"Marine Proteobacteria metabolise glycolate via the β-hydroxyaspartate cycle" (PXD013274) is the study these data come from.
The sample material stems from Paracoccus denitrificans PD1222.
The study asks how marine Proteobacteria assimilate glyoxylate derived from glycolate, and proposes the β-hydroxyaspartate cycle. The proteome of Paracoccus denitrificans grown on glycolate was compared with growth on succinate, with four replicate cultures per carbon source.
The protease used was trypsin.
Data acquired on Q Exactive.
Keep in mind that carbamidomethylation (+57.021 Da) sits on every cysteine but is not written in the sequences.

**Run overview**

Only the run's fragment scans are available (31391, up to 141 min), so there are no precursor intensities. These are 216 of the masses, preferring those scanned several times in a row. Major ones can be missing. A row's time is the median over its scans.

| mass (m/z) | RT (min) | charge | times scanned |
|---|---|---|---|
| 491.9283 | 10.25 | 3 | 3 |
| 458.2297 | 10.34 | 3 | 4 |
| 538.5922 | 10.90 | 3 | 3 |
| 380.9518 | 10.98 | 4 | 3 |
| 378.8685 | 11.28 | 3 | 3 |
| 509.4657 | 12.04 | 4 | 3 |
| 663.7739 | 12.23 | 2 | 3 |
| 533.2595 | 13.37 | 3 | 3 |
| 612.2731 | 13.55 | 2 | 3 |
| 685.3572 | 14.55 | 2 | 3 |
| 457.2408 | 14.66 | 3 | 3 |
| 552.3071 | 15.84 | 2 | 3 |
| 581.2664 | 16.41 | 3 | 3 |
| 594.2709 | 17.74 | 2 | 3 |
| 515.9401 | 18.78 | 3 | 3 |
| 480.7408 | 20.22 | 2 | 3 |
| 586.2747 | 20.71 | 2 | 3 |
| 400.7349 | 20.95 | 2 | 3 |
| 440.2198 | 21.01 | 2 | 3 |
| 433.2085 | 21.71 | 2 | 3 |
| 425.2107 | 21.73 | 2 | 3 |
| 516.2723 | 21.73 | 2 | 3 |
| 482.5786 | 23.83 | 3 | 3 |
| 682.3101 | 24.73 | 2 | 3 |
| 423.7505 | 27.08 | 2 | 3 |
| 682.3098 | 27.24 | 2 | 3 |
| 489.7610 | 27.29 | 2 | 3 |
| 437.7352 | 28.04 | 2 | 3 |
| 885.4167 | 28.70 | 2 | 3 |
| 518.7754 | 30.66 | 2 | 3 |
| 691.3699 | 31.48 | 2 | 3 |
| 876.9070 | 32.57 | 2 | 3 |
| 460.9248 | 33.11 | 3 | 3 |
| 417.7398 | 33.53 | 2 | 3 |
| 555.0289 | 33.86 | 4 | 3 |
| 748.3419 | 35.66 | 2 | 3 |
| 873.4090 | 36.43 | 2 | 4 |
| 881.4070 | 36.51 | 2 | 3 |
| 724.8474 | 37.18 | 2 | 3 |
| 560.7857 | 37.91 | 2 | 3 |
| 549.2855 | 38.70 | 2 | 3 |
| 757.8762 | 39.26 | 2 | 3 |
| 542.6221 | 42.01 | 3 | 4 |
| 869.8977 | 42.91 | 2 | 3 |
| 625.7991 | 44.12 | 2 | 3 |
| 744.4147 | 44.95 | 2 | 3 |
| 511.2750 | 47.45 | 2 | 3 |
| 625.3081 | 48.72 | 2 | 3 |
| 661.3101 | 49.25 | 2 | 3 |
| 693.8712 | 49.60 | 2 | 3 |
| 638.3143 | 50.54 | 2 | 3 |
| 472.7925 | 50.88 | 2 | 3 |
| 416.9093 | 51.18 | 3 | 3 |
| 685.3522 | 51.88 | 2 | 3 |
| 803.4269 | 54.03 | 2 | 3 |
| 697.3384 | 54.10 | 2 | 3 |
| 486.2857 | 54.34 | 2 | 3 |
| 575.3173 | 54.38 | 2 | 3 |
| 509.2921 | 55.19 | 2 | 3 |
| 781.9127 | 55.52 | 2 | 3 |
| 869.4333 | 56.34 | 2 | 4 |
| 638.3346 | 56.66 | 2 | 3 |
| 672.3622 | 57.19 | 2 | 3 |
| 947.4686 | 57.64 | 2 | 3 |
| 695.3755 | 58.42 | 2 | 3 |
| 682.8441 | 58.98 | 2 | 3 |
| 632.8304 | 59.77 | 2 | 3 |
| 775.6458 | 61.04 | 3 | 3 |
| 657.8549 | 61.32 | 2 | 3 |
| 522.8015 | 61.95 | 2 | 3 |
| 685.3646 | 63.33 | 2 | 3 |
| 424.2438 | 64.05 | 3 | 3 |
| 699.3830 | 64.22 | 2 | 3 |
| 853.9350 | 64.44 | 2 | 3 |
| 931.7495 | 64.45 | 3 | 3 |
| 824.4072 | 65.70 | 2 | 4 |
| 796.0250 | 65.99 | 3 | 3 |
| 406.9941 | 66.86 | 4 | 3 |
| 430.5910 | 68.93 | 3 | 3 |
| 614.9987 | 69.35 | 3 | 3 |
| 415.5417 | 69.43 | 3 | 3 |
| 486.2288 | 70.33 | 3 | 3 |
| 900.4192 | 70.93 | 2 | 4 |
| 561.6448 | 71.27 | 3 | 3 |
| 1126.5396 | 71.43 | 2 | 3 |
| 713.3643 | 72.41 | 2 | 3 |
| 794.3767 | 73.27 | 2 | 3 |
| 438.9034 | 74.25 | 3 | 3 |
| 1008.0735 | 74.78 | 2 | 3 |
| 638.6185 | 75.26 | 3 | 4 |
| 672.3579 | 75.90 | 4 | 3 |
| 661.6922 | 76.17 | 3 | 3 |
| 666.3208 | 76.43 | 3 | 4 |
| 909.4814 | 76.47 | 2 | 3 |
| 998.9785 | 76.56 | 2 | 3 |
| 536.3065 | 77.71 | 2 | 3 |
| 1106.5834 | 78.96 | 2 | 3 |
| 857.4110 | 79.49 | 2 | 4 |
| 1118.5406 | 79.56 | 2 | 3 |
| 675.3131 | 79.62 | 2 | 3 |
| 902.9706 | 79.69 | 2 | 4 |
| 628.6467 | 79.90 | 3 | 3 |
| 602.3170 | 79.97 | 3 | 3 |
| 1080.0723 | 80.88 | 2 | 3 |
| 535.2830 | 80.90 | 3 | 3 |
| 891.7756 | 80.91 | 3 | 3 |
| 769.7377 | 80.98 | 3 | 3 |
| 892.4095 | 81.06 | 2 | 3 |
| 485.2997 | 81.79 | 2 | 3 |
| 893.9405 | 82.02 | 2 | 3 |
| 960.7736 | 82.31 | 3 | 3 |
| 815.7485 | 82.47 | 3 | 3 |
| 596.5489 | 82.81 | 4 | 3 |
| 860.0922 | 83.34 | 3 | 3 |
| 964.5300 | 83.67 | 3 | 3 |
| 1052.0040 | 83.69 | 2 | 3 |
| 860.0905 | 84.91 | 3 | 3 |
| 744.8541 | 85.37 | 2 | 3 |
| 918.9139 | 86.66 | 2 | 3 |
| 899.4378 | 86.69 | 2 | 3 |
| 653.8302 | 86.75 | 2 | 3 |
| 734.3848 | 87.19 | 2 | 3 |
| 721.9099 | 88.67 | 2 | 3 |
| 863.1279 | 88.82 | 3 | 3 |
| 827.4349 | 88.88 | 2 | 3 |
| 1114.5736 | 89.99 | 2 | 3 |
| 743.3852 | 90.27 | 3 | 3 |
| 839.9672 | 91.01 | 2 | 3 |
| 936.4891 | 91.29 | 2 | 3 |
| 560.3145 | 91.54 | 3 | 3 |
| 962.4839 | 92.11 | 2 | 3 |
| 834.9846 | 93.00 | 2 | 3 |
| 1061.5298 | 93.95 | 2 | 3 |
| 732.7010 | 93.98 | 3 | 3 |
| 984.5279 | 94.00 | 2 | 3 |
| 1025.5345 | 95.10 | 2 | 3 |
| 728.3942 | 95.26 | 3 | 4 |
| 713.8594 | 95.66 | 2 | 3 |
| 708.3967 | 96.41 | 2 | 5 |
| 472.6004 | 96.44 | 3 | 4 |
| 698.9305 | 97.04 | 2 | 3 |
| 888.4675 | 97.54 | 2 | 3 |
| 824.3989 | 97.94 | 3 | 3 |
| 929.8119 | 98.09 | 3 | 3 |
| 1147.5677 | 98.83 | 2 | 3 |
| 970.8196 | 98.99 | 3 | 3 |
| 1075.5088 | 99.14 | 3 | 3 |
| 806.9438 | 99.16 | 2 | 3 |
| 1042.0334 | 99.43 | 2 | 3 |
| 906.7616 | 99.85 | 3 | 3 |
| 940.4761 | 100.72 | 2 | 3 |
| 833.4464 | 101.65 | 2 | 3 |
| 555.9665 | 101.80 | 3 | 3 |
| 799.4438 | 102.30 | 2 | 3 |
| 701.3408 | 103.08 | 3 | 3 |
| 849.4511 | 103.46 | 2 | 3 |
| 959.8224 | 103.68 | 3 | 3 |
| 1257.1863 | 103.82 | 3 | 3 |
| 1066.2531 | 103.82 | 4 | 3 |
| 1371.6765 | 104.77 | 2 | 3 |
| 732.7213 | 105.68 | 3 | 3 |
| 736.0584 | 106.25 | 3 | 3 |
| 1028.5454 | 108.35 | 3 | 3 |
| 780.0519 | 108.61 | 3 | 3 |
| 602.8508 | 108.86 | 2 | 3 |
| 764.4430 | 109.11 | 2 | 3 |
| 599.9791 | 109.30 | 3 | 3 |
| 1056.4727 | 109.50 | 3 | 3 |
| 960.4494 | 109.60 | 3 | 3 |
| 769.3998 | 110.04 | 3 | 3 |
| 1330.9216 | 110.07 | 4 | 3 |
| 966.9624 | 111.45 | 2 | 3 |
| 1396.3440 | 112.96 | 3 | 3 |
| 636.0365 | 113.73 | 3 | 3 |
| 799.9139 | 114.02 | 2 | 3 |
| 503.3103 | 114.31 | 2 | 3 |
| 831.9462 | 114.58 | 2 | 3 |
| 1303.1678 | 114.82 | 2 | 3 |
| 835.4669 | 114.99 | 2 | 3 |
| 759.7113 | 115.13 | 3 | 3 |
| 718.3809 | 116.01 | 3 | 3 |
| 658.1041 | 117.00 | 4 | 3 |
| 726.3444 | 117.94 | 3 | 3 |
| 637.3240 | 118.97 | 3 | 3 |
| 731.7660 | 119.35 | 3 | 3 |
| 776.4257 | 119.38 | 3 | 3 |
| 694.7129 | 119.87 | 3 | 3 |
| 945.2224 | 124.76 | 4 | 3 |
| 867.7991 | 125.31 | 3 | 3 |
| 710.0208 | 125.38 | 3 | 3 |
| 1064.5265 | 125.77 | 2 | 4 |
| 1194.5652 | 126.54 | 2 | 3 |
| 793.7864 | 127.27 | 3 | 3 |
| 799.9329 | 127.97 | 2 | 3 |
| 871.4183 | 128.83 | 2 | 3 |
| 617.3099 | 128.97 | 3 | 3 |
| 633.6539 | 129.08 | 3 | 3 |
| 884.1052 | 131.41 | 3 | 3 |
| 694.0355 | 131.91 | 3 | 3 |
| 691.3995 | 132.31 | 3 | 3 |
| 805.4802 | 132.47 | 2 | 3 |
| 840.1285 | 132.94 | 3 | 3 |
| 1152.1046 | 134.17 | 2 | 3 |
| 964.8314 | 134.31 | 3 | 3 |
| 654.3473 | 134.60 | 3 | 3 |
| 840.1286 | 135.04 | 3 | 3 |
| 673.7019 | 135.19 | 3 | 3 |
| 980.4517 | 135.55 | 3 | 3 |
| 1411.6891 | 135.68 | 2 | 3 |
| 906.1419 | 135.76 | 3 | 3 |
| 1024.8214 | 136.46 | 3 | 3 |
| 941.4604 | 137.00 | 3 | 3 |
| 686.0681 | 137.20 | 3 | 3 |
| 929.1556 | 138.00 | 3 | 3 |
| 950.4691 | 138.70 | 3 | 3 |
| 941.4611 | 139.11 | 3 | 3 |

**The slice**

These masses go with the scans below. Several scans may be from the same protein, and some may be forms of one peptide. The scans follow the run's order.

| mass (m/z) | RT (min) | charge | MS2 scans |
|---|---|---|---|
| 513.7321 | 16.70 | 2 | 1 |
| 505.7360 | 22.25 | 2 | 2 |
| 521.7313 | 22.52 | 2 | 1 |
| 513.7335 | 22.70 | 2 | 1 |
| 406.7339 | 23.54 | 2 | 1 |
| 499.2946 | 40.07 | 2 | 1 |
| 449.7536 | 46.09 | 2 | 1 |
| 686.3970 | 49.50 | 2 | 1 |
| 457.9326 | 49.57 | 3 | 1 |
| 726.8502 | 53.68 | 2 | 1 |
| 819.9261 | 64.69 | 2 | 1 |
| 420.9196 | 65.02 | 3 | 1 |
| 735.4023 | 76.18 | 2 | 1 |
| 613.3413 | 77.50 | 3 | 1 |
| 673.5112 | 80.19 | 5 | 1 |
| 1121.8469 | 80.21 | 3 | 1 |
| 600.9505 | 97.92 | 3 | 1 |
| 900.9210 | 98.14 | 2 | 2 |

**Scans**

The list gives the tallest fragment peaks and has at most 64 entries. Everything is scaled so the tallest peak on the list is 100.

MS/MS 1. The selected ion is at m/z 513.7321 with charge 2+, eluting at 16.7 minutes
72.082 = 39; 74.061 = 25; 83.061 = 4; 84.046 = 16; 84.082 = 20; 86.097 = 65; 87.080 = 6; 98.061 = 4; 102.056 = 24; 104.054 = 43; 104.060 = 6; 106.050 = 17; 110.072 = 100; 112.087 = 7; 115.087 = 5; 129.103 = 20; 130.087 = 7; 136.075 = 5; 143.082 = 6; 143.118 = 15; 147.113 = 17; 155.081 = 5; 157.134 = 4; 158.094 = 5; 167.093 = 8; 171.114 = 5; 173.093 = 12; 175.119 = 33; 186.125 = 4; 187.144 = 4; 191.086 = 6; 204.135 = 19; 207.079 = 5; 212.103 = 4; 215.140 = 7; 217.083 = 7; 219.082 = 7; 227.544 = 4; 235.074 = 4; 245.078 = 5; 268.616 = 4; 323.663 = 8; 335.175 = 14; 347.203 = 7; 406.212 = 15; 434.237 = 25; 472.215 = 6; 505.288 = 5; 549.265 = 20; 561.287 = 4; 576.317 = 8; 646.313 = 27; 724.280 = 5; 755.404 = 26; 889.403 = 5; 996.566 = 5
Proposed sequence: M[Oxidation]SDTAVAMGK
Certainty: high, 99%
Protein: Glyceraldehyde-3-phosphate dehydrogenase (Pden_4465, A1BAI5)
Labelled peaks:
104.054: imm M
72.082: imm V
74.061: imm T
84.082: imm K-NH3
129.103: y_1-H2O
204.135: y_2
147.113: y_1
406.212: y_4
335.175: y_3
576.317: y_6
130.087: y_1-NH3
207.079: a_2
186.125: y_2-H2O
235.074: b_2

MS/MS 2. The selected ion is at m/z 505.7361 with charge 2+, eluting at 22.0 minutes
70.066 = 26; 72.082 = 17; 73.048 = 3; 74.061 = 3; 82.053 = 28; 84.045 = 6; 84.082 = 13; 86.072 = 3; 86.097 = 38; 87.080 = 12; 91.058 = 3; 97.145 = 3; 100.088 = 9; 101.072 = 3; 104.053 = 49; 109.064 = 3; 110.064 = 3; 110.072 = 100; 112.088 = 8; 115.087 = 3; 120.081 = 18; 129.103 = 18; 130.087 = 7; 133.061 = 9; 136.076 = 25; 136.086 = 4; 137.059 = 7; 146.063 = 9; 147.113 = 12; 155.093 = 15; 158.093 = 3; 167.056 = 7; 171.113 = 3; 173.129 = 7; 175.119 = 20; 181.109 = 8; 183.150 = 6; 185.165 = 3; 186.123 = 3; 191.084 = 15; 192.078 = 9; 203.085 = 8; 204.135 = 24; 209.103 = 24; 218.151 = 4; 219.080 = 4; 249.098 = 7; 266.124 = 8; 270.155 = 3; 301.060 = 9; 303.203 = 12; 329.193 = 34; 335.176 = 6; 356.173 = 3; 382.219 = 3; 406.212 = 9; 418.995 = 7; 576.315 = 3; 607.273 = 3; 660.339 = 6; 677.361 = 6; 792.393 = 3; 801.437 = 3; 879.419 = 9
Against scan 1, the neutral mass is about 15.99 Da lighter. The peaks in common include that scan's y_1, y_2, y_3, y_4 and y_6. Shifted by that mass: scan 1's b_2 to 219.080.
Proposed sequence: MSDTAVAMGK
Certainty: high, 99%
Protein: Glyceraldehyde-3-phosphate dehydrogenase (Pden_4465, A1BAI5)
Labelled peaks:
104.053: imm M
204.135: y_2
129.103: y_1-H2O
72.082: imm V
191.084: a_2
84.082: imm K-NH3
147.113: y_1
406.212: y_4
879.419: y_9
130.087: y_1-NH3
660.339: y_7-NH3
335.176: y_3
677.361: y_7
219.080: b_2
792.393: y_8
576.315: y_6
186.123: y_2-H2O
74.061: imm T

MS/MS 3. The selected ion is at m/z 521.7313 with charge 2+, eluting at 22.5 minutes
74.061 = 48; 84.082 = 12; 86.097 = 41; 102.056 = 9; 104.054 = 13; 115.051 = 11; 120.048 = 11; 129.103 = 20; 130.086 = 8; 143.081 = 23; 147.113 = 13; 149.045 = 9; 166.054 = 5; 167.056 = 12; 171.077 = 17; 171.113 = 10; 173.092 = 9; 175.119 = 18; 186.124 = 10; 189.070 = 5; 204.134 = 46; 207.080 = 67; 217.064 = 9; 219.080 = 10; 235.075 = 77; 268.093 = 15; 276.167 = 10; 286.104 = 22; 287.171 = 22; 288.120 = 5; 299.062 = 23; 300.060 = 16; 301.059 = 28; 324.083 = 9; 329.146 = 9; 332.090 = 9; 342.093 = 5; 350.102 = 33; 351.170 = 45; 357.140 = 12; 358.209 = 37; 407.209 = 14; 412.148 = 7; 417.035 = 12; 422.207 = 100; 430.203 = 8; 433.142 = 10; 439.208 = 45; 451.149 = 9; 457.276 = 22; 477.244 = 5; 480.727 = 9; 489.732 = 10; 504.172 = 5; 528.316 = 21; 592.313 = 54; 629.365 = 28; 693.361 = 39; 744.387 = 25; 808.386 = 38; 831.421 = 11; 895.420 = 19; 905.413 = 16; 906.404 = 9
Against scan 1, the neutral mass is about 16.00 Da heavier. Recurring here: that scan's b_2, y_1 and y_2. Shifted by that mass: scan 1's y_3 to 351.170, y_4 to 422.207, y_6 to 592.313.
Proposed sequence: M[Oxidation]SDTAVAM[Oxidation]GK
Certainty: high, 99%
Protein: Glyceraldehyde-3-phosphate dehydrogenase (Pden_4465, A1BAI5)
Labelled peaks:
422.207: y_4
235.075: b_2
207.080: a_2
592.313: y_6
74.061: imm T
204.134: y_2
439.208: y_9-H2O++
351.170: y_3
693.361: y_7
808.386: y_8
358.209: y_4-CH4SO
350.102: b_3
629.365: y_7-CH4SO
744.387: y_8-CH4SO
457.276: y_5-CH4SO
287.171: y_3-CH4SO
286.104: b_3-CH4SO
528.316: y_6-CH4SO
129.103: y_1-H2O
895.420: y_9
171.077: b_2-CH4SO
147.113: y_1
104.054: imm M
84.082: imm K-NH3
831.421: y_9-CH4SO
120.048: a_1
171.113: int AV
186.124: y_2-H2O
489.732: p-CH4SO++
433.142: b_4-H2O
219.080: int AM[Oxidation]
332.090: b_3-H2O
451.149: b_4
217.064: b_2-H2O
173.092: int TA
130.086: y_1-NH3
288.120: int DTA
504.172: b_5-H2O

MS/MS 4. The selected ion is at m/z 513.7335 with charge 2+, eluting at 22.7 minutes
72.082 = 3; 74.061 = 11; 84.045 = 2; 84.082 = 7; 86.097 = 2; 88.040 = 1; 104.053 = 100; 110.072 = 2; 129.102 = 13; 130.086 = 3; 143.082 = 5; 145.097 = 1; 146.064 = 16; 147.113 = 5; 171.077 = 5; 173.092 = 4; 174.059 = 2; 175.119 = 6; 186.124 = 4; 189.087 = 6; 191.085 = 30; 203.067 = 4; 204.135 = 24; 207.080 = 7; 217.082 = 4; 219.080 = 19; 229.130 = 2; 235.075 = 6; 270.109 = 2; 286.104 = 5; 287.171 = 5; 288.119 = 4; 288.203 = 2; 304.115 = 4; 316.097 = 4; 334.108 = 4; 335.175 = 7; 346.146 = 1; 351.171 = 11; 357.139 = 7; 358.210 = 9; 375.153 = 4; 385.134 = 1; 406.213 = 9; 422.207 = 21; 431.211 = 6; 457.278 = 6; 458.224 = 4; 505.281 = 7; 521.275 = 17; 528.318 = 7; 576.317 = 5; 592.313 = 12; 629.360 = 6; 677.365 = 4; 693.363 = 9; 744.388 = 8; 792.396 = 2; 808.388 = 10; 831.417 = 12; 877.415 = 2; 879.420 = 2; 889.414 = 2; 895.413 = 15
Compared with scan 3, the neutral mass is about 16.00 Da lighter. The peaks in common include that scan's y_1, y_2, y_3, y_4, y_6, y_7, y_8 and y_9. Moved by the same mass: scan 3's b_2 to 219.080, b_3 to 334.108.
Proposed sequence: MSDTAVAM[Oxidation]GK
Certainty: high, 99%
Protein: Glyceraldehyde-3-phosphate dehydrogenase (Pden_4465, A1BAI5)
Labelled peaks:
104.053: imm M
191.085: a_2
204.135: y_2
422.207: y_4
219.080: b_2
521.275: y_5
895.413: y_9
129.102: y_1-H2O
592.313: y_6
831.417: y_9-CH4SO
74.061: imm T
351.171: y_3
808.388: y_8
358.210: y_4-CH4SO
693.363: y_7
744.388: y_8-CH4SO
84.082: imm K-NH3
528.318: y_6-CH4SO
457.278: y_5-CH4SO
629.360: y_7-CH4SO
189.087: int DT-CO
147.113: y_1
287.171: y_3-CH4SO
286.104: int SDT-H2O
316.097: b_3-H2O
334.108: b_3
173.092: int TA
375.153: int SDTA
288.119: int DTA
186.124: y_2-H2O
304.115: int SDT
217.082: int DT
203.067: int SD
72.082: imm V
130.086: y_1-NH3
270.109: int DTA-H2O
877.415: y_9-H2O
145.097: int TA-CO
88.040: imm D

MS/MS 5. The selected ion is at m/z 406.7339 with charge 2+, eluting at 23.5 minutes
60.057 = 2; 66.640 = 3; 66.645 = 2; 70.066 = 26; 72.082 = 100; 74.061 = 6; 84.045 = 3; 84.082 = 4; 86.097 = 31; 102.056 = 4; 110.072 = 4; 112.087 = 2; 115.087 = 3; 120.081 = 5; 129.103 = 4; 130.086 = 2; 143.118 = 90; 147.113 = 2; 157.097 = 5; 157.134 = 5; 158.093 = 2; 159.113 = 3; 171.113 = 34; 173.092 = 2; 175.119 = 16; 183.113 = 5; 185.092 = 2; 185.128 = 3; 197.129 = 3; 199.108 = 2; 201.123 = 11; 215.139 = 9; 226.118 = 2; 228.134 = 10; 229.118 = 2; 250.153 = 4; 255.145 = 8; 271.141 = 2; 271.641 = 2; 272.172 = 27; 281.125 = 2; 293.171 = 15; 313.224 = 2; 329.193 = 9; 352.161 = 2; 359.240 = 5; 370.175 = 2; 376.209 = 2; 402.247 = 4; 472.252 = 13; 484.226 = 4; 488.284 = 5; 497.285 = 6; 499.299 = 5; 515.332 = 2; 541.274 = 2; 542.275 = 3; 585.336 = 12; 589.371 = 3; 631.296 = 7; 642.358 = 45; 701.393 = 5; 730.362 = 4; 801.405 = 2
Proposed sequence: AVGLAEPR
Certainty: high, 99%
Protein: Release factor glutamine methyltransferase (prmC, A1B0G2)
Labelled peaks:
72.082: imm V
143.118: a_2
642.358: y_6
171.113: b_2
86.097: imm L/I
272.172: y_2
70.066: imm P
175.119: y_1
293.171: y_5++
472.252: y_4
585.336: y_5
228.134: b_3
255.145: y_2-NH3
157.097: int VG
157.134: int LA-CO
102.056: imm E
129.103: int VG-CO
84.045: imm E-H2O
185.128: int LA
158.093: y_1-NH3
112.087: imm R-NH3

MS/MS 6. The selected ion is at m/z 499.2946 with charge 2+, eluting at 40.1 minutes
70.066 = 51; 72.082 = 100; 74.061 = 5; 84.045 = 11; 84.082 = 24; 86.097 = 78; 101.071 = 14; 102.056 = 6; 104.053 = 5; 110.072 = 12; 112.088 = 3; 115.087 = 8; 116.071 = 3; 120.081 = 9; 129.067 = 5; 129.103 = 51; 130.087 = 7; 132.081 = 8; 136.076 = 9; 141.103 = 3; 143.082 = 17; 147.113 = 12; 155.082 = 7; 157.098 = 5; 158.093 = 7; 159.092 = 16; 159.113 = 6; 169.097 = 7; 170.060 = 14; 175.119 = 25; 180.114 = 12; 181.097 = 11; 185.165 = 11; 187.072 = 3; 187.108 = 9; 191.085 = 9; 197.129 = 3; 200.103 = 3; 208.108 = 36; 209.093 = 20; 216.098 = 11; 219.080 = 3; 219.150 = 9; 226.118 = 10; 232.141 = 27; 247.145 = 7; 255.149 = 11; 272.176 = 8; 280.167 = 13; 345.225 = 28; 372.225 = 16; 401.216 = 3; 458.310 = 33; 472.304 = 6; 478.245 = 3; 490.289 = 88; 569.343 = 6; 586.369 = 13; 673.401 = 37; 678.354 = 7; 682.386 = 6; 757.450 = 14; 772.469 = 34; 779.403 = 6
Proposed sequence: QPVSQILGR
Certainty: high, 99%
Protein: Release factor glutamine methyltransferase (prmC, A1B0G2)
Labelled peaks:
72.082: imm V
490.289: p-H2O++
86.097: imm L/I
70.066: imm P
673.401: y_6
208.108: b_2-H2O
772.469: y_7
458.310: y_4
345.225: y_3
232.141: y_2
175.119: y_1
209.093: b_2-NH3
101.071: a_1
586.369: y_5
216.098: int SQ
84.045: imm Q-NH3
226.118: b_2
187.108: int VS
158.093: y_1-NH3
169.097: int VS-H2O
569.343: y_5-NH3
159.113: int VS-CO
112.088: imm R-NH3
197.129: int PV

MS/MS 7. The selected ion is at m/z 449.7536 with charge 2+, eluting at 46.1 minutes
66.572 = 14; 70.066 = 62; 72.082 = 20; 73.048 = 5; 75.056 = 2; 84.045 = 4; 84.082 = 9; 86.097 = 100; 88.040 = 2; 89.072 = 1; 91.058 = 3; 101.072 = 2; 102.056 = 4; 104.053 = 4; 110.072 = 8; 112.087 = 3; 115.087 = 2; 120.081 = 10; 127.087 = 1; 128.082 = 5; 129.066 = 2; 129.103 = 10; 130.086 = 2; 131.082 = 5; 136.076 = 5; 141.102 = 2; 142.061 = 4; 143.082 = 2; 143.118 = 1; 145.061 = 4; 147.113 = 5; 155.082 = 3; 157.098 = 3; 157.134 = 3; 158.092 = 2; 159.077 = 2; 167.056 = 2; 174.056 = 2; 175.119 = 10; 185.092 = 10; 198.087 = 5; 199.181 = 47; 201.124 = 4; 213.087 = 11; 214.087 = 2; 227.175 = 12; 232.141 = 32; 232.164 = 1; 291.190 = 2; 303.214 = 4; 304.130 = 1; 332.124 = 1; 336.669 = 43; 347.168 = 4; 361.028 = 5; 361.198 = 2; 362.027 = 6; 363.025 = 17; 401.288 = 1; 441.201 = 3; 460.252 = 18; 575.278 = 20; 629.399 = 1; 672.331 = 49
Proposed sequence: ILPDLDGR
Certainty: high, 99%
Protein: Release factor glutamine methyltransferase (prmC, A1B0G2)
Labelled peaks:
86.097: imm L/I
70.066: imm P
672.331: y_6
199.181: a_2
336.669: y_6++
232.141: y_2
575.278: y_5
460.252: y_4
227.175: b_2
213.087: int PD
185.092: int PD-CO
175.119: y_1
347.168: y_3
112.087: imm R-NH3
441.201: int PDLD
88.040: imm D
158.092: y_1-NH3

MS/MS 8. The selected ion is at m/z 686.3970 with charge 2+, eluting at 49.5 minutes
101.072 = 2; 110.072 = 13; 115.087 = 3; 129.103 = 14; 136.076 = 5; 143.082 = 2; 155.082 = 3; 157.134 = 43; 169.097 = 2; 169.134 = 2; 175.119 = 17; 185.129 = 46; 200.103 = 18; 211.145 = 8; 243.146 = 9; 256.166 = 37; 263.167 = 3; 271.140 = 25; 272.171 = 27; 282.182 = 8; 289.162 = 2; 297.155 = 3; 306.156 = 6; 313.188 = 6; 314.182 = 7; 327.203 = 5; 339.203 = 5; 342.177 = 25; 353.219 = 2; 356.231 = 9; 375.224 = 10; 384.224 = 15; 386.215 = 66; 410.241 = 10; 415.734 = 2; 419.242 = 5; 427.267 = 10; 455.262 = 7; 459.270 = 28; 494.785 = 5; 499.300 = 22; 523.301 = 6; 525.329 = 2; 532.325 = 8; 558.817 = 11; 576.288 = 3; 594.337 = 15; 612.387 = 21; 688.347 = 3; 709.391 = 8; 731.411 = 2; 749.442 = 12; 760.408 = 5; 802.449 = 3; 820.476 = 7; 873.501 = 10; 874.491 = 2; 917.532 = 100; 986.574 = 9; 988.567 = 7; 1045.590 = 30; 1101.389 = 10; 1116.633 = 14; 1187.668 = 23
Proposed sequence: AIAAGAPAHLLPGGR
Certainty: high, 99%
Protein: Release factor glutamine methyltransferase (prmC, A1B0G2)
Labelled peaks:
917.532: y_9
386.215: y_4
185.129: b_2
157.134: a_2
256.166: b_3
1045.590: y_11
459.270: y_9++
271.140: int AAGA
1187.668: y_13
499.300: y_5
612.387: y_6
200.103: int AAG
175.119: y_1
384.224: b_5
594.337: y_13++
1116.633: y_12
110.072: imm H
749.442: y_7
558.817: y_12++
873.501: b_10
375.224: y_7++
427.267: a_6
356.231: a_5
986.574: b_11
211.145: int LP
532.325: int PAHLL
455.262: b_6
820.476: y_8
988.567: y_10
313.188: int IAAG
523.301: y_11++
306.156: int PAH
760.408: b_9
327.203: b_4
419.242: int PAHL
494.785: y_10++
115.087: int AA-CO
297.155: int AGAP
155.082: int PG
143.082: int AA
169.097: int AP
289.162: y_3

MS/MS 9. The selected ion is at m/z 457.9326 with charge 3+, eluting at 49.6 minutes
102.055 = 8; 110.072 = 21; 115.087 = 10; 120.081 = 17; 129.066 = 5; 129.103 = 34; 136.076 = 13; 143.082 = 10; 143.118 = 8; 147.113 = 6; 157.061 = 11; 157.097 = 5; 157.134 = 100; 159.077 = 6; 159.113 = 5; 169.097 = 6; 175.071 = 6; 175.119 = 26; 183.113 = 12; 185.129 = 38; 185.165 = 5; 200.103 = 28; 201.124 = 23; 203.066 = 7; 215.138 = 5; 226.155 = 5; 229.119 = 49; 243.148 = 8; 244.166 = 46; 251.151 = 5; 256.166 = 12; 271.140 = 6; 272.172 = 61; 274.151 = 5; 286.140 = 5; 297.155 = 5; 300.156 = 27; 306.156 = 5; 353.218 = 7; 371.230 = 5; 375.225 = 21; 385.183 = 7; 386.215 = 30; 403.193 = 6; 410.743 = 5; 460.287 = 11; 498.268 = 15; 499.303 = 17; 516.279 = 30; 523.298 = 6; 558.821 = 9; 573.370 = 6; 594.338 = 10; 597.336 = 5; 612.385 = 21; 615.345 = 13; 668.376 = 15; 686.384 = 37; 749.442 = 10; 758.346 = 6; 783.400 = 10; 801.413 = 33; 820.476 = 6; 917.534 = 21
Same neutral mass as scan 8, at another charge and at about the same time. The peaks in common include that scan's y_6, y_7, y_7++, y_8, y_9, y_11++, y_12++ and y_13++.
Proposed sequence: AIAAGAPAHLLPGGR
Certainty: high, 99%
Protein: Release factor glutamine methyltransferase (prmC, A1B0G2)
Labelled peaks:
157.134: a_2
185.129: b_2
386.215: y_4
200.103: int AAG
175.119: y_1
375.225: y_7++
110.072: imm H
917.534: y_9
612.385: y_6
499.303: y_5
256.166: b_3
749.442: y_7
594.338: y_13++
558.821: y_12++
523.298: y_11++
820.476: y_8
271.140: int AAGA
410.743: y_8++
297.155: int AGAP
306.156: int PAH

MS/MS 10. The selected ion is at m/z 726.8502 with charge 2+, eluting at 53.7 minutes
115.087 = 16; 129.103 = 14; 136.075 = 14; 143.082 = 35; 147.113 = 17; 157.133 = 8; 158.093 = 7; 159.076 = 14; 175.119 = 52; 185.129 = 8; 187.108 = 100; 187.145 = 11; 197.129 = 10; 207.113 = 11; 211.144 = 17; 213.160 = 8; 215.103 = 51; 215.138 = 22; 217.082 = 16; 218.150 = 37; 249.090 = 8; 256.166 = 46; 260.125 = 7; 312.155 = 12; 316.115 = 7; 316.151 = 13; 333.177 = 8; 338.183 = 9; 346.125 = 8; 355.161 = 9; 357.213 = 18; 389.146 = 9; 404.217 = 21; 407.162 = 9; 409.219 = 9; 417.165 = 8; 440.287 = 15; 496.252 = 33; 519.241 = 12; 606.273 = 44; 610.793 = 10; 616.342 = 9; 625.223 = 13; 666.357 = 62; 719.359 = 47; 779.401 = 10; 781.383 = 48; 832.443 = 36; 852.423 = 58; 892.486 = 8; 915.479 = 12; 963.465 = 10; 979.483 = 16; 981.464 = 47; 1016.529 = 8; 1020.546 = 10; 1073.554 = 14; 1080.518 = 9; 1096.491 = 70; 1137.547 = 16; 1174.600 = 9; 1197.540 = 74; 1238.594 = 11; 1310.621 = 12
Proposed sequence: AALTDEADGLSAYR
Certainty: high, 99%
Protein: Release factor glutamine methyltransferase (prmC, A1B0G2)
Labelled peaks:
1197.540: y_11
1096.491: y_10
666.357: y_6
852.423: y_8
175.119: y_1
781.383: y_7
981.464: y_9
256.166: b_3
143.082: b_2
496.252: y_4
215.138: int LT
357.213: b_4
217.082: int TD
115.087: a_2
159.076: int SA
136.075: imm Y
1310.621: y_12
187.145: int LT-CO
197.129: int LT-H2O
338.183: y_2
409.219: y_3
185.129: int AL
346.125: int TDE
157.133: int AL-CO
316.115: int DEA
158.093: y_1-NH3
Probably mixed in: DVTGTM[Oxidation]ILSDADAK [z=2] - y_1 147.113, b_2 215.103, y_2 218.150, b_3 316.151, y_3 333.177, y_4 404.217, y_5 519.241, y_6 606.273, y_7 719.359, y_8 832.443, y_9 979.483, y_10 1080.518, y_11 1137.547, y_12 1238.594

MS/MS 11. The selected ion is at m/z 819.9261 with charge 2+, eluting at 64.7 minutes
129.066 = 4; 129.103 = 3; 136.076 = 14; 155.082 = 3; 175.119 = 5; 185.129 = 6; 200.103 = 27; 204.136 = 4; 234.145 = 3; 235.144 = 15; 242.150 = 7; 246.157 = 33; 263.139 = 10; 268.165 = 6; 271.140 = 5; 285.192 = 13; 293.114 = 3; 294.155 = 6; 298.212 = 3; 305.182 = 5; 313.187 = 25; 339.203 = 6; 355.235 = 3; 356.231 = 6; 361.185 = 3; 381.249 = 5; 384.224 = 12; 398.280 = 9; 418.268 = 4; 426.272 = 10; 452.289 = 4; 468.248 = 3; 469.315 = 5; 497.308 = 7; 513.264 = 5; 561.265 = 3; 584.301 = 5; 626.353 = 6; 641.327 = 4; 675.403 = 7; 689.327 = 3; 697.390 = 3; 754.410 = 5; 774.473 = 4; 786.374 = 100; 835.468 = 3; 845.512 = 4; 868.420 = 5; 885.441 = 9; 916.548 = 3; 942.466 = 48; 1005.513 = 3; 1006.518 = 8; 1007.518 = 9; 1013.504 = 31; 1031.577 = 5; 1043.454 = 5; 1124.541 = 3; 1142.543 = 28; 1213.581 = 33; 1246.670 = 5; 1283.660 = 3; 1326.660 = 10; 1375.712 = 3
Proposed sequence: GAALLAEAGVPGAAEDAR
Certainty: high, 99%
Protein: Release factor glutamine methyltransferase (prmC, A1B0G2)
Labelled peaks:
786.374: y_8
942.466: y_10
1213.581: y_13
246.157: y_2
1013.504: y_11
1142.543: y_12
200.103: b_3
313.187: b_4
285.192: a_4
1326.660: y_14
426.272: b_5
885.441: y_9
398.280: a_5
497.308: b_6
626.353: b_7
185.129: int AL
868.420: y_9-NH3
175.119: y_1
754.410: b_9
469.315: a_6
129.066: b_2
361.185: y_3
835.468: b_10-H2O
697.390: b_8
1124.541: y_12-H2O
155.082: int PG
298.212: int ALL
689.327: y_7
561.265: y_5
Probably mixed in: VYESQDAAVSGILTGK [z=2] - y_2 204.136, b_2 263.139, y_3 305.182, y_4 418.268, y_7 675.403, y_8 774.473, y_9 845.512, y_10 916.548, y_11 1031.577, y_13 1246.670, y_14 1375.712

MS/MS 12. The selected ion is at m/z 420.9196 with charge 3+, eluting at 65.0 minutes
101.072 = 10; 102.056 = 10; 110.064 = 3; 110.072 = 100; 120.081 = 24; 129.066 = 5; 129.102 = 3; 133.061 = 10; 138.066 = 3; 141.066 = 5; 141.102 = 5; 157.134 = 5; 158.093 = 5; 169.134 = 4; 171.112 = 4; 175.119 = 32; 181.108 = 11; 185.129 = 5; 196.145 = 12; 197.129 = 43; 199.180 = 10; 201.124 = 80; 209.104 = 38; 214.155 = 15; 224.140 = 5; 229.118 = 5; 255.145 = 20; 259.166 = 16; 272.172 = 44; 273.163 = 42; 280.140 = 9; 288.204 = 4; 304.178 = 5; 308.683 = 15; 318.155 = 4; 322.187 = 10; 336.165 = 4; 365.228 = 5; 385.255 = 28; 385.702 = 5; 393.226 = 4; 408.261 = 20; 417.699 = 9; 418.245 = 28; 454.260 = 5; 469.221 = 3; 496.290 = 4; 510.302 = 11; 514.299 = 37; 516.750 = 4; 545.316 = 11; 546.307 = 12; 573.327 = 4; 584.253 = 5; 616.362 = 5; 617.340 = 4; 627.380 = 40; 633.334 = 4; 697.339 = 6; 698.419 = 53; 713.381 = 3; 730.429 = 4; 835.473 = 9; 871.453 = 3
Proposed sequence: QLLAHALELPR
Certainty: high, 99%
Protein: Release factor glutamine methyltransferase (prmC, A1B0G2)
Labelled peaks:
110.072: imm H
698.419: y_6
272.172: y_2
273.163: b_5-H2O++
627.380: y_5
209.104: int AH
514.299: y_4
175.119: y_1
418.245: y_7++
385.255: y_3
408.261: b_4-H2O
255.145: y_2-NH3
214.155: a_2
308.683: b_6-H2O++
546.307: b_5-NH3
510.302: y_9++
545.316: b_5-H2O
181.108: int AH-CO
102.056: imm E
322.187: int LAH
101.072: a_1
280.140: int AHA
835.473: y_7
365.228: b_7-H2O++
185.129: int LA
157.134: int LA-CO
616.362: b_6-H2O
158.093: y_1-NH3
224.140: b_2-H2O
496.290: y_4-H2O
617.340: b_6-NH3
730.429: b_7-NH3
393.226: int LAHA

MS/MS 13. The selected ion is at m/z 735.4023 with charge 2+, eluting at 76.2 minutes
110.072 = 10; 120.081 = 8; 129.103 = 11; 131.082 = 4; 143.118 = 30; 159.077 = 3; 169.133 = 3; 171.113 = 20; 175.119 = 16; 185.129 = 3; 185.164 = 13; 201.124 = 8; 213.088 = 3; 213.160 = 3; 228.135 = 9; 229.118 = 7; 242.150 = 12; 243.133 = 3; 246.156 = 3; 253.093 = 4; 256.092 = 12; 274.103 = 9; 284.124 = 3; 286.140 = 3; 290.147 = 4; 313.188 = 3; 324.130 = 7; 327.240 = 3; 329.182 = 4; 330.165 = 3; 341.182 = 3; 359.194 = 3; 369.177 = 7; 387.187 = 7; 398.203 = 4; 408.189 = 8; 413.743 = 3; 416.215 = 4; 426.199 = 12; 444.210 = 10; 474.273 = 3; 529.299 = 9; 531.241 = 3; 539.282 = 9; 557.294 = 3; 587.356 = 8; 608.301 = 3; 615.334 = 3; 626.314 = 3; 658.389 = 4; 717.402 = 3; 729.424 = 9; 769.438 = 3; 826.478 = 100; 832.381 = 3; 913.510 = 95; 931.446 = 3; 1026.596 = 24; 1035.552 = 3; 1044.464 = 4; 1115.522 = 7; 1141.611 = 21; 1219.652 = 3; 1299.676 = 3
Proposed sequence: GLGTDISPAALEVAR
Certainty: high, 99%
Protein: Release factor glutamine methyltransferase (prmC, A1B0G2)
Labelled peaks:
826.478: y_8
913.510: y_9
143.118: a_2
1026.596: y_10
171.113: b_2
175.119: y_1
256.092: int GTD-H2O
426.199: b_5-H2O
444.210: b_5
539.282: b_6-H2O
729.424: y_7
274.103: int GTD
529.299: a_6
228.135: b_3
201.124: int IS
587.356: y_5
387.187: int LGTD
229.118: int DI
416.215: a_5
131.082: int GT-CO
658.389: y_6
329.182: b_4
626.314: b_7-H2O
413.743: y_8++
185.129: int AL
246.156: y_2
243.133: int LE
557.294: b_6
330.165: int TDI
159.077: int GT

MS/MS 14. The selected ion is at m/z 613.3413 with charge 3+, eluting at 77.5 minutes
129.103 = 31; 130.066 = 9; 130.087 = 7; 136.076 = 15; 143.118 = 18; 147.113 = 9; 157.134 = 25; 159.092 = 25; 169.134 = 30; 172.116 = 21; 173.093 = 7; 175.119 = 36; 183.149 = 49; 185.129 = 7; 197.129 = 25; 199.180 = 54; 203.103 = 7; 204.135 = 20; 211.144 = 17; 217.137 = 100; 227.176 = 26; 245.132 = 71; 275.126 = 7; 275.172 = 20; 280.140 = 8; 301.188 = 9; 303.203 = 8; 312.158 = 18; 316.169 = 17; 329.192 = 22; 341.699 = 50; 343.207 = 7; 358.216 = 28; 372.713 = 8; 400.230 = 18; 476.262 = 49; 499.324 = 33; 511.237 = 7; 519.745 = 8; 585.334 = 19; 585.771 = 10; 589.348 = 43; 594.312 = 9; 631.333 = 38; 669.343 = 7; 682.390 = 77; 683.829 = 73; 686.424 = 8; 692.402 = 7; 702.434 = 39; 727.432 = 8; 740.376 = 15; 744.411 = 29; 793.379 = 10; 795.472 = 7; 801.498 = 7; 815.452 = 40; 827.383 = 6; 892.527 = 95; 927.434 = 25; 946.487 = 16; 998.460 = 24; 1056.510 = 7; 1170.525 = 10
Proposed sequence: HHLTAALAMPLPPEALR
Certainty: high, 99%
Protein: Release factor glutamine methyltransferase (prmC, A1B0G2)
Labelled peaks:
892.527: y_8
682.390: y_6
245.132: b_4++
341.699: y_6++
815.452: b_8
631.333: b_6
175.119: y_1
744.411: b_7
585.334: y_5
316.169: b_6++
946.487: b_9
372.713: b_7++
795.472: y_7
275.126: b_2

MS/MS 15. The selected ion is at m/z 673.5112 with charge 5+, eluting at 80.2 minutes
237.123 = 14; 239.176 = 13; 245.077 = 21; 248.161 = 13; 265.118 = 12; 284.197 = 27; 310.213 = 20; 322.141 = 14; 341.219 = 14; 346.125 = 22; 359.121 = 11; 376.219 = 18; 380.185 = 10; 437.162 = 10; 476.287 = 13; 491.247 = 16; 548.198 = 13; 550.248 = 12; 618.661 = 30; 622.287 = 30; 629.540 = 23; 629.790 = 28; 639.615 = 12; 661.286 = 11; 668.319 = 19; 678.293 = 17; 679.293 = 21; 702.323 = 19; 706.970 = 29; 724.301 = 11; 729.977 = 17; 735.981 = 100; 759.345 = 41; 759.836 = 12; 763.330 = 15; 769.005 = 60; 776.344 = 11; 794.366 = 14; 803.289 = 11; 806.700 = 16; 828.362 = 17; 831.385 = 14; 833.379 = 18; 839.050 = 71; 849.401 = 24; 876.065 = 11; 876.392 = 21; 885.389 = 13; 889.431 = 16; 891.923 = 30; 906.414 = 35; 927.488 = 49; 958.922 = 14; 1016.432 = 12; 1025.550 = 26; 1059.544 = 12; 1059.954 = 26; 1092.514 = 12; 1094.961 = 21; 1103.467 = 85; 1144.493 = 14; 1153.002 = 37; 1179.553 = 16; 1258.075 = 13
Proposed sequence: GILGYTDEPLVSSDFNHDSHSSVFHMDQTK
Certainty: high, 99%
Protein: Glyceraldehyde-3-phosphate dehydrogenase (Pden_4465, A1BAI5)
Labelled peaks:
735.981: y_19+++
1103.467: y_19++
839.050: y_22+++
769.005: y_20+++
759.345: y_6
1153.002: y_20++
906.414: y_7
622.287: y_5
706.970: y_18+++
284.197: b_3
1059.954: y_18++
849.401: b_8
346.125: int TDE
245.077: int DE
1094.961: y_19-NH3++
310.213: int PLV
702.323: y_12++
376.219: y_3
828.362: y_14++
806.700: y_21+++
491.247: y_4
1179.553: y_10
958.922: y_16++
831.385: b_8-H2O
341.219: b_4
322.141: int GYT
1144.493: y_20-NH3++
237.123: y_4-H2O++
885.389: y_15++
1258.075: y_22++
248.161: y_2
759.836: y_13++
1016.432: y_17++
1092.514: y_9
1059.544: b_10
265.118: int YT
639.615: y_16+++

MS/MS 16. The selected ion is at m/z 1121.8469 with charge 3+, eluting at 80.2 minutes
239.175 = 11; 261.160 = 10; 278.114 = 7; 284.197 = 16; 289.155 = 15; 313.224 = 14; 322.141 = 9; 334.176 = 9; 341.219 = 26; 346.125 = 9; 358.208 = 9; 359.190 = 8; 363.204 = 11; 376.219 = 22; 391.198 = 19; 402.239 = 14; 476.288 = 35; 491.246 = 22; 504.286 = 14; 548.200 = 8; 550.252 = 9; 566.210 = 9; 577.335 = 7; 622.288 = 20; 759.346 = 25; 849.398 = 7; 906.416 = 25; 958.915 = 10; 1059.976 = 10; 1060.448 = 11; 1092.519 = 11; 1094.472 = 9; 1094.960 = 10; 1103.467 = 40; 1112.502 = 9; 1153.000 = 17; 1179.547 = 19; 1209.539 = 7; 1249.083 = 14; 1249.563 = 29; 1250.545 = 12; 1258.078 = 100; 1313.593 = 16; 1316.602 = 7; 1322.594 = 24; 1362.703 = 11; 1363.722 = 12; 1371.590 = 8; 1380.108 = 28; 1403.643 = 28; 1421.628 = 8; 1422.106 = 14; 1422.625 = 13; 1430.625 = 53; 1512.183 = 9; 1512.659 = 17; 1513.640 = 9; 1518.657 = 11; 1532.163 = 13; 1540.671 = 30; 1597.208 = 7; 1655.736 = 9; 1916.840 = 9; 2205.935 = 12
The same neutral mass as scan 15, at another charge and at about the same time. The peaks in common include scan 15's y_6, y_7, y_9, y_10, y_16++, y_19++, y_20++ and y_22++.
Proposed sequence: GILGYTDEPLVSSDFNHDSHSSVFHMDQTK
Certainty: high, 99%
Protein: Glyceraldehyde-3-phosphate dehydrogenase (Pden_4465, A1BAI5)
Labelled peaks:
1258.078: y_22++
1430.625: y_25++
1103.467: y_19++
476.288: a_5
1540.671: y_27++
1249.563: y_22-NH3++
1380.108: y_24++
1403.643: y_12
341.219: b_4
906.416: y_7
759.346: y_6
1322.594: y_23++
376.219: y_3
491.246: y_4
622.288: y_5
1179.547: y_10
1153.000: y_20++
284.197: b_3
1313.593: y_23-H2O++
1422.106: y_25-NH3++
504.286: b_5
1249.083: y_22-H2O++
313.224: a_4
1532.163: y_27-NH3++
2205.935: y_19
1518.657: y_13
1092.519: y_9
958.915: y_16++
1094.960: y_19-NH3++
1512.183: y_26++
322.141: int GYT
1916.840: y_16
334.176: int LGY
346.125: int TDE
1655.736: y_14
1094.472: y_19-H2O++
358.208: y_3-H2O
1421.628: y_25-H2O++
359.190: y_3-NH3
1371.590: y_24-NH3++
1316.602: y_11
1209.539: y_21++
1597.208: y_28++
849.398: b_8

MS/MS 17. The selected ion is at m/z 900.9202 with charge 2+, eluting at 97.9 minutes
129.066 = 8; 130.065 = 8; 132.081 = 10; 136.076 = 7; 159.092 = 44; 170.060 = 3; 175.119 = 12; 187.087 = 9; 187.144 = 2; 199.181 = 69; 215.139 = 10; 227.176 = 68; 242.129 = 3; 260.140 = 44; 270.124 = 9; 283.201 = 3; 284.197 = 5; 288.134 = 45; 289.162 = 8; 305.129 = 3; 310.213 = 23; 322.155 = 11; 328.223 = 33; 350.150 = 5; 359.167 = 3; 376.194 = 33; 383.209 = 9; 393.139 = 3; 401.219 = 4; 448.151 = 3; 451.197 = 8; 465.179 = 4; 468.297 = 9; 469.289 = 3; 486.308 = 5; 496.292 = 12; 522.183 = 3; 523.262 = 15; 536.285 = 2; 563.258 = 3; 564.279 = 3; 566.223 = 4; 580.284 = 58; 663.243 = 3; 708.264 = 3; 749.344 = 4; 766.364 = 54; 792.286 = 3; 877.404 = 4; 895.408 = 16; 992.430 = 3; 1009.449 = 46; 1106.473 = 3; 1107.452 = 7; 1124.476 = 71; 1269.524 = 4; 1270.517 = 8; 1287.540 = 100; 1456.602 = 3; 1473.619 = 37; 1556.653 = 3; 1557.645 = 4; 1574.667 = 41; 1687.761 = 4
Proposed sequence: ILTWYDNEWGFSNR
Certainty: high, 99%
Protein: Glyceraldehyde-3-phosphate dehydrogenase (Pden_4465, A1BAI5)
Labelled peaks:
1287.540: y_10
1124.476: y_9
199.181: a_2
227.176: b_2
580.284: y_5
766.364: y_6
1009.449: y_8
288.134: int TW
159.092: imm W
260.140: int TW-CO
1574.667: y_12
1473.619: y_11
328.223: b_3
376.194: y_3
310.213: b_3-H2O
895.408: y_7
523.262: y_4
175.119: y_1
496.292: b_4-H2O
322.155: int WY-CO
215.139: int LT
270.124: int TW-H2O
383.209: int LTW-H2O
1270.517: y_10-NH3
451.197: int TWY
289.162: y_2
1107.452: y_9-NH3
136.076: imm Y
350.150: int WY
465.179: int WYD
401.219: int LTW
749.344: y_6-NH3
566.223: int TWYD
877.404: y_7-H2O
1269.524: y_10-H2O
1687.761: y_13
1557.645: y_12-NH3
522.183: int YDNE
563.258: y_5-NH3
1106.473: y_9-H2O
1456.602: y_11-NH3
393.139: int YDN
564.279: int LTWY
359.167: y_3-NH3
992.430: y_8-NH3
1556.653: y_12-H2O
187.144: int LT-CO

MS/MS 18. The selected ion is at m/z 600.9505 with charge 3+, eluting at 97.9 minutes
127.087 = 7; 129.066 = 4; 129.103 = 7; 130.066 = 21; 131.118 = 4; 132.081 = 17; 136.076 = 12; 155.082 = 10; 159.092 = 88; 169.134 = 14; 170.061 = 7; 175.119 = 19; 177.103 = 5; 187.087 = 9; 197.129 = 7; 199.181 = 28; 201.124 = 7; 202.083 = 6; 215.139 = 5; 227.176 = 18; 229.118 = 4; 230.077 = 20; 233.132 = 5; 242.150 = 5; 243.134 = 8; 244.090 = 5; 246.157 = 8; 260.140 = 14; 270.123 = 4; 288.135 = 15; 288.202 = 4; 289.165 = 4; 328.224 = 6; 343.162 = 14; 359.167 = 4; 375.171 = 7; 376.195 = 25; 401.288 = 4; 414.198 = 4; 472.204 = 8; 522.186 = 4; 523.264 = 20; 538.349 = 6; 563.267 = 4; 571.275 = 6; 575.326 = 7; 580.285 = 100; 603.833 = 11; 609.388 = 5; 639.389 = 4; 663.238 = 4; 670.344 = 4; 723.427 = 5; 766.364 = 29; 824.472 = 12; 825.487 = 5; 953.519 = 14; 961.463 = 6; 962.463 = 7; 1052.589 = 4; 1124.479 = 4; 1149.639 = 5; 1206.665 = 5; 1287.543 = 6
Same neutral mass as scan 17, at another charge and at about the same time. Recurring here: scan 17's y_1, y_2, y_3, y_4, y_5, y_6, y_9 and y_10.
Proposed sequence: ILTWYDNEWGFSNR
Certainty: high, 99%
Protein: Glyceraldehyde-3-phosphate dehydrogenase (Pden_4465, A1BAI5)
Labelled peaks:
580.285: y_5
159.092: imm W
766.364: y_6
199.181: a_2
376.195: y_3
523.264: y_4
175.119: y_1
227.176: b_2
288.135: int TW
260.140: int TW-CO
136.076: imm Y
375.171: y_6-NH3++
197.129: int LT-H2O
328.224: b_3
202.083: int SN
1287.543: y_10
215.139: int LT
1124.479: y_9
522.186: int YDNE
289.165: y_2
270.123: int TW-H2O
359.167: y_3-NH3
Probably mixed in: NDIEVVAINDLGPVETNAHLLR [z=4] - b_2 230.077, y_2 288.202, b_3 343.162, y_3 401.288, b_4 472.204, y_4 538.349, b_5 571.275, y_5 609.388, b_6 670.344, y_6 723.427, y_7 824.472, y_8 953.519, y_9 1052.589, y_10 1149.639, y_11 1206.665

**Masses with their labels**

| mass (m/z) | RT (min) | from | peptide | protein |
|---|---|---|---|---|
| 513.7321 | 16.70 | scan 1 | M[Oxidation]SDTAVAMGK | Glyceraldehyde-3-phosphate dehydrogenase (A1BAI5) |
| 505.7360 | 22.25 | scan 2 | MSDTAVAMGK | Glyceraldehyde-3-phosphate dehydrogenase (A1BAI5) |
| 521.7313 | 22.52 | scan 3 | M[Oxidation]SDTAVAM[Oxidation]GK | Glyceraldehyde-3-phosphate dehydrogenase (A1BAI5) |
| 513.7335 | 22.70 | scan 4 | MSDTAVAM[Oxidation]GK | Glyceraldehyde-3-phosphate dehydrogenase (A1BAI5) |
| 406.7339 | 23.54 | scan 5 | AVGLAEPR | prmC |
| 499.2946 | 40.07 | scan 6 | QPVSQILGR | prmC |
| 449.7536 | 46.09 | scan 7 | ILPDLDGR | prmC |
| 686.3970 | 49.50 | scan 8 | AIAAGAPAHLLPGGR | prmC |
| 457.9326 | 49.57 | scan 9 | AIAAGAPAHLLPGGR | prmC |
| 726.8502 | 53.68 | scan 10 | AALTDEADGLSAYR | prmC |
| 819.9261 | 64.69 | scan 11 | GAALLAEAGVPGAAEDAR | prmC |
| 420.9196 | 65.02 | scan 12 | QLLAHALELPR | prmC |
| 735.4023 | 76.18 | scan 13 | GLGTDISPAALEVAR | prmC |
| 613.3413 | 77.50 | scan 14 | HHLTAALAMPLPPEALR | prmC |
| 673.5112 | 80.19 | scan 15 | GILGYTDEPLVSSDFNHDSHSSVFHMDQTK | Glyceraldehyde-3-phosphate dehydrogenase (A1BAI5) |
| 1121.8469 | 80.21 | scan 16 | GILGYTDEPLVSSDFNHDSHSSVFHMDQTK | Glyceraldehyde-3-phosphate dehydrogenase (A1BAI5) |
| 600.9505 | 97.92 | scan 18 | ILTWYDNEWGFSNR | Glyceraldehyde-3-phosphate dehydrogenase (A1BAI5) |
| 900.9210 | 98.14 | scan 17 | ILTWYDNEWGFSNR | Glyceraldehyde-3-phosphate dehydrogenase (A1BAI5) |

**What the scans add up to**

- Scans 1, 2, 3, 4, 15, 16, 17 and 18: 3 peptides of Glyceraldehyde-3-phosphate dehydrogenase (Pden_4465, A1BAI5). These scans cover residues 270-299 and 308-331 of its 333 residues.
- Scans 5, 6, 7, 8, 9, 10, 11, 12, 13 and 14: 9 peptides of Release factor glutamine methyltransferase (prmC, A1B0G2). These scans cover residues 10-55, 68-76, 135-149, 203-231 and 250-265 of its 275 residues.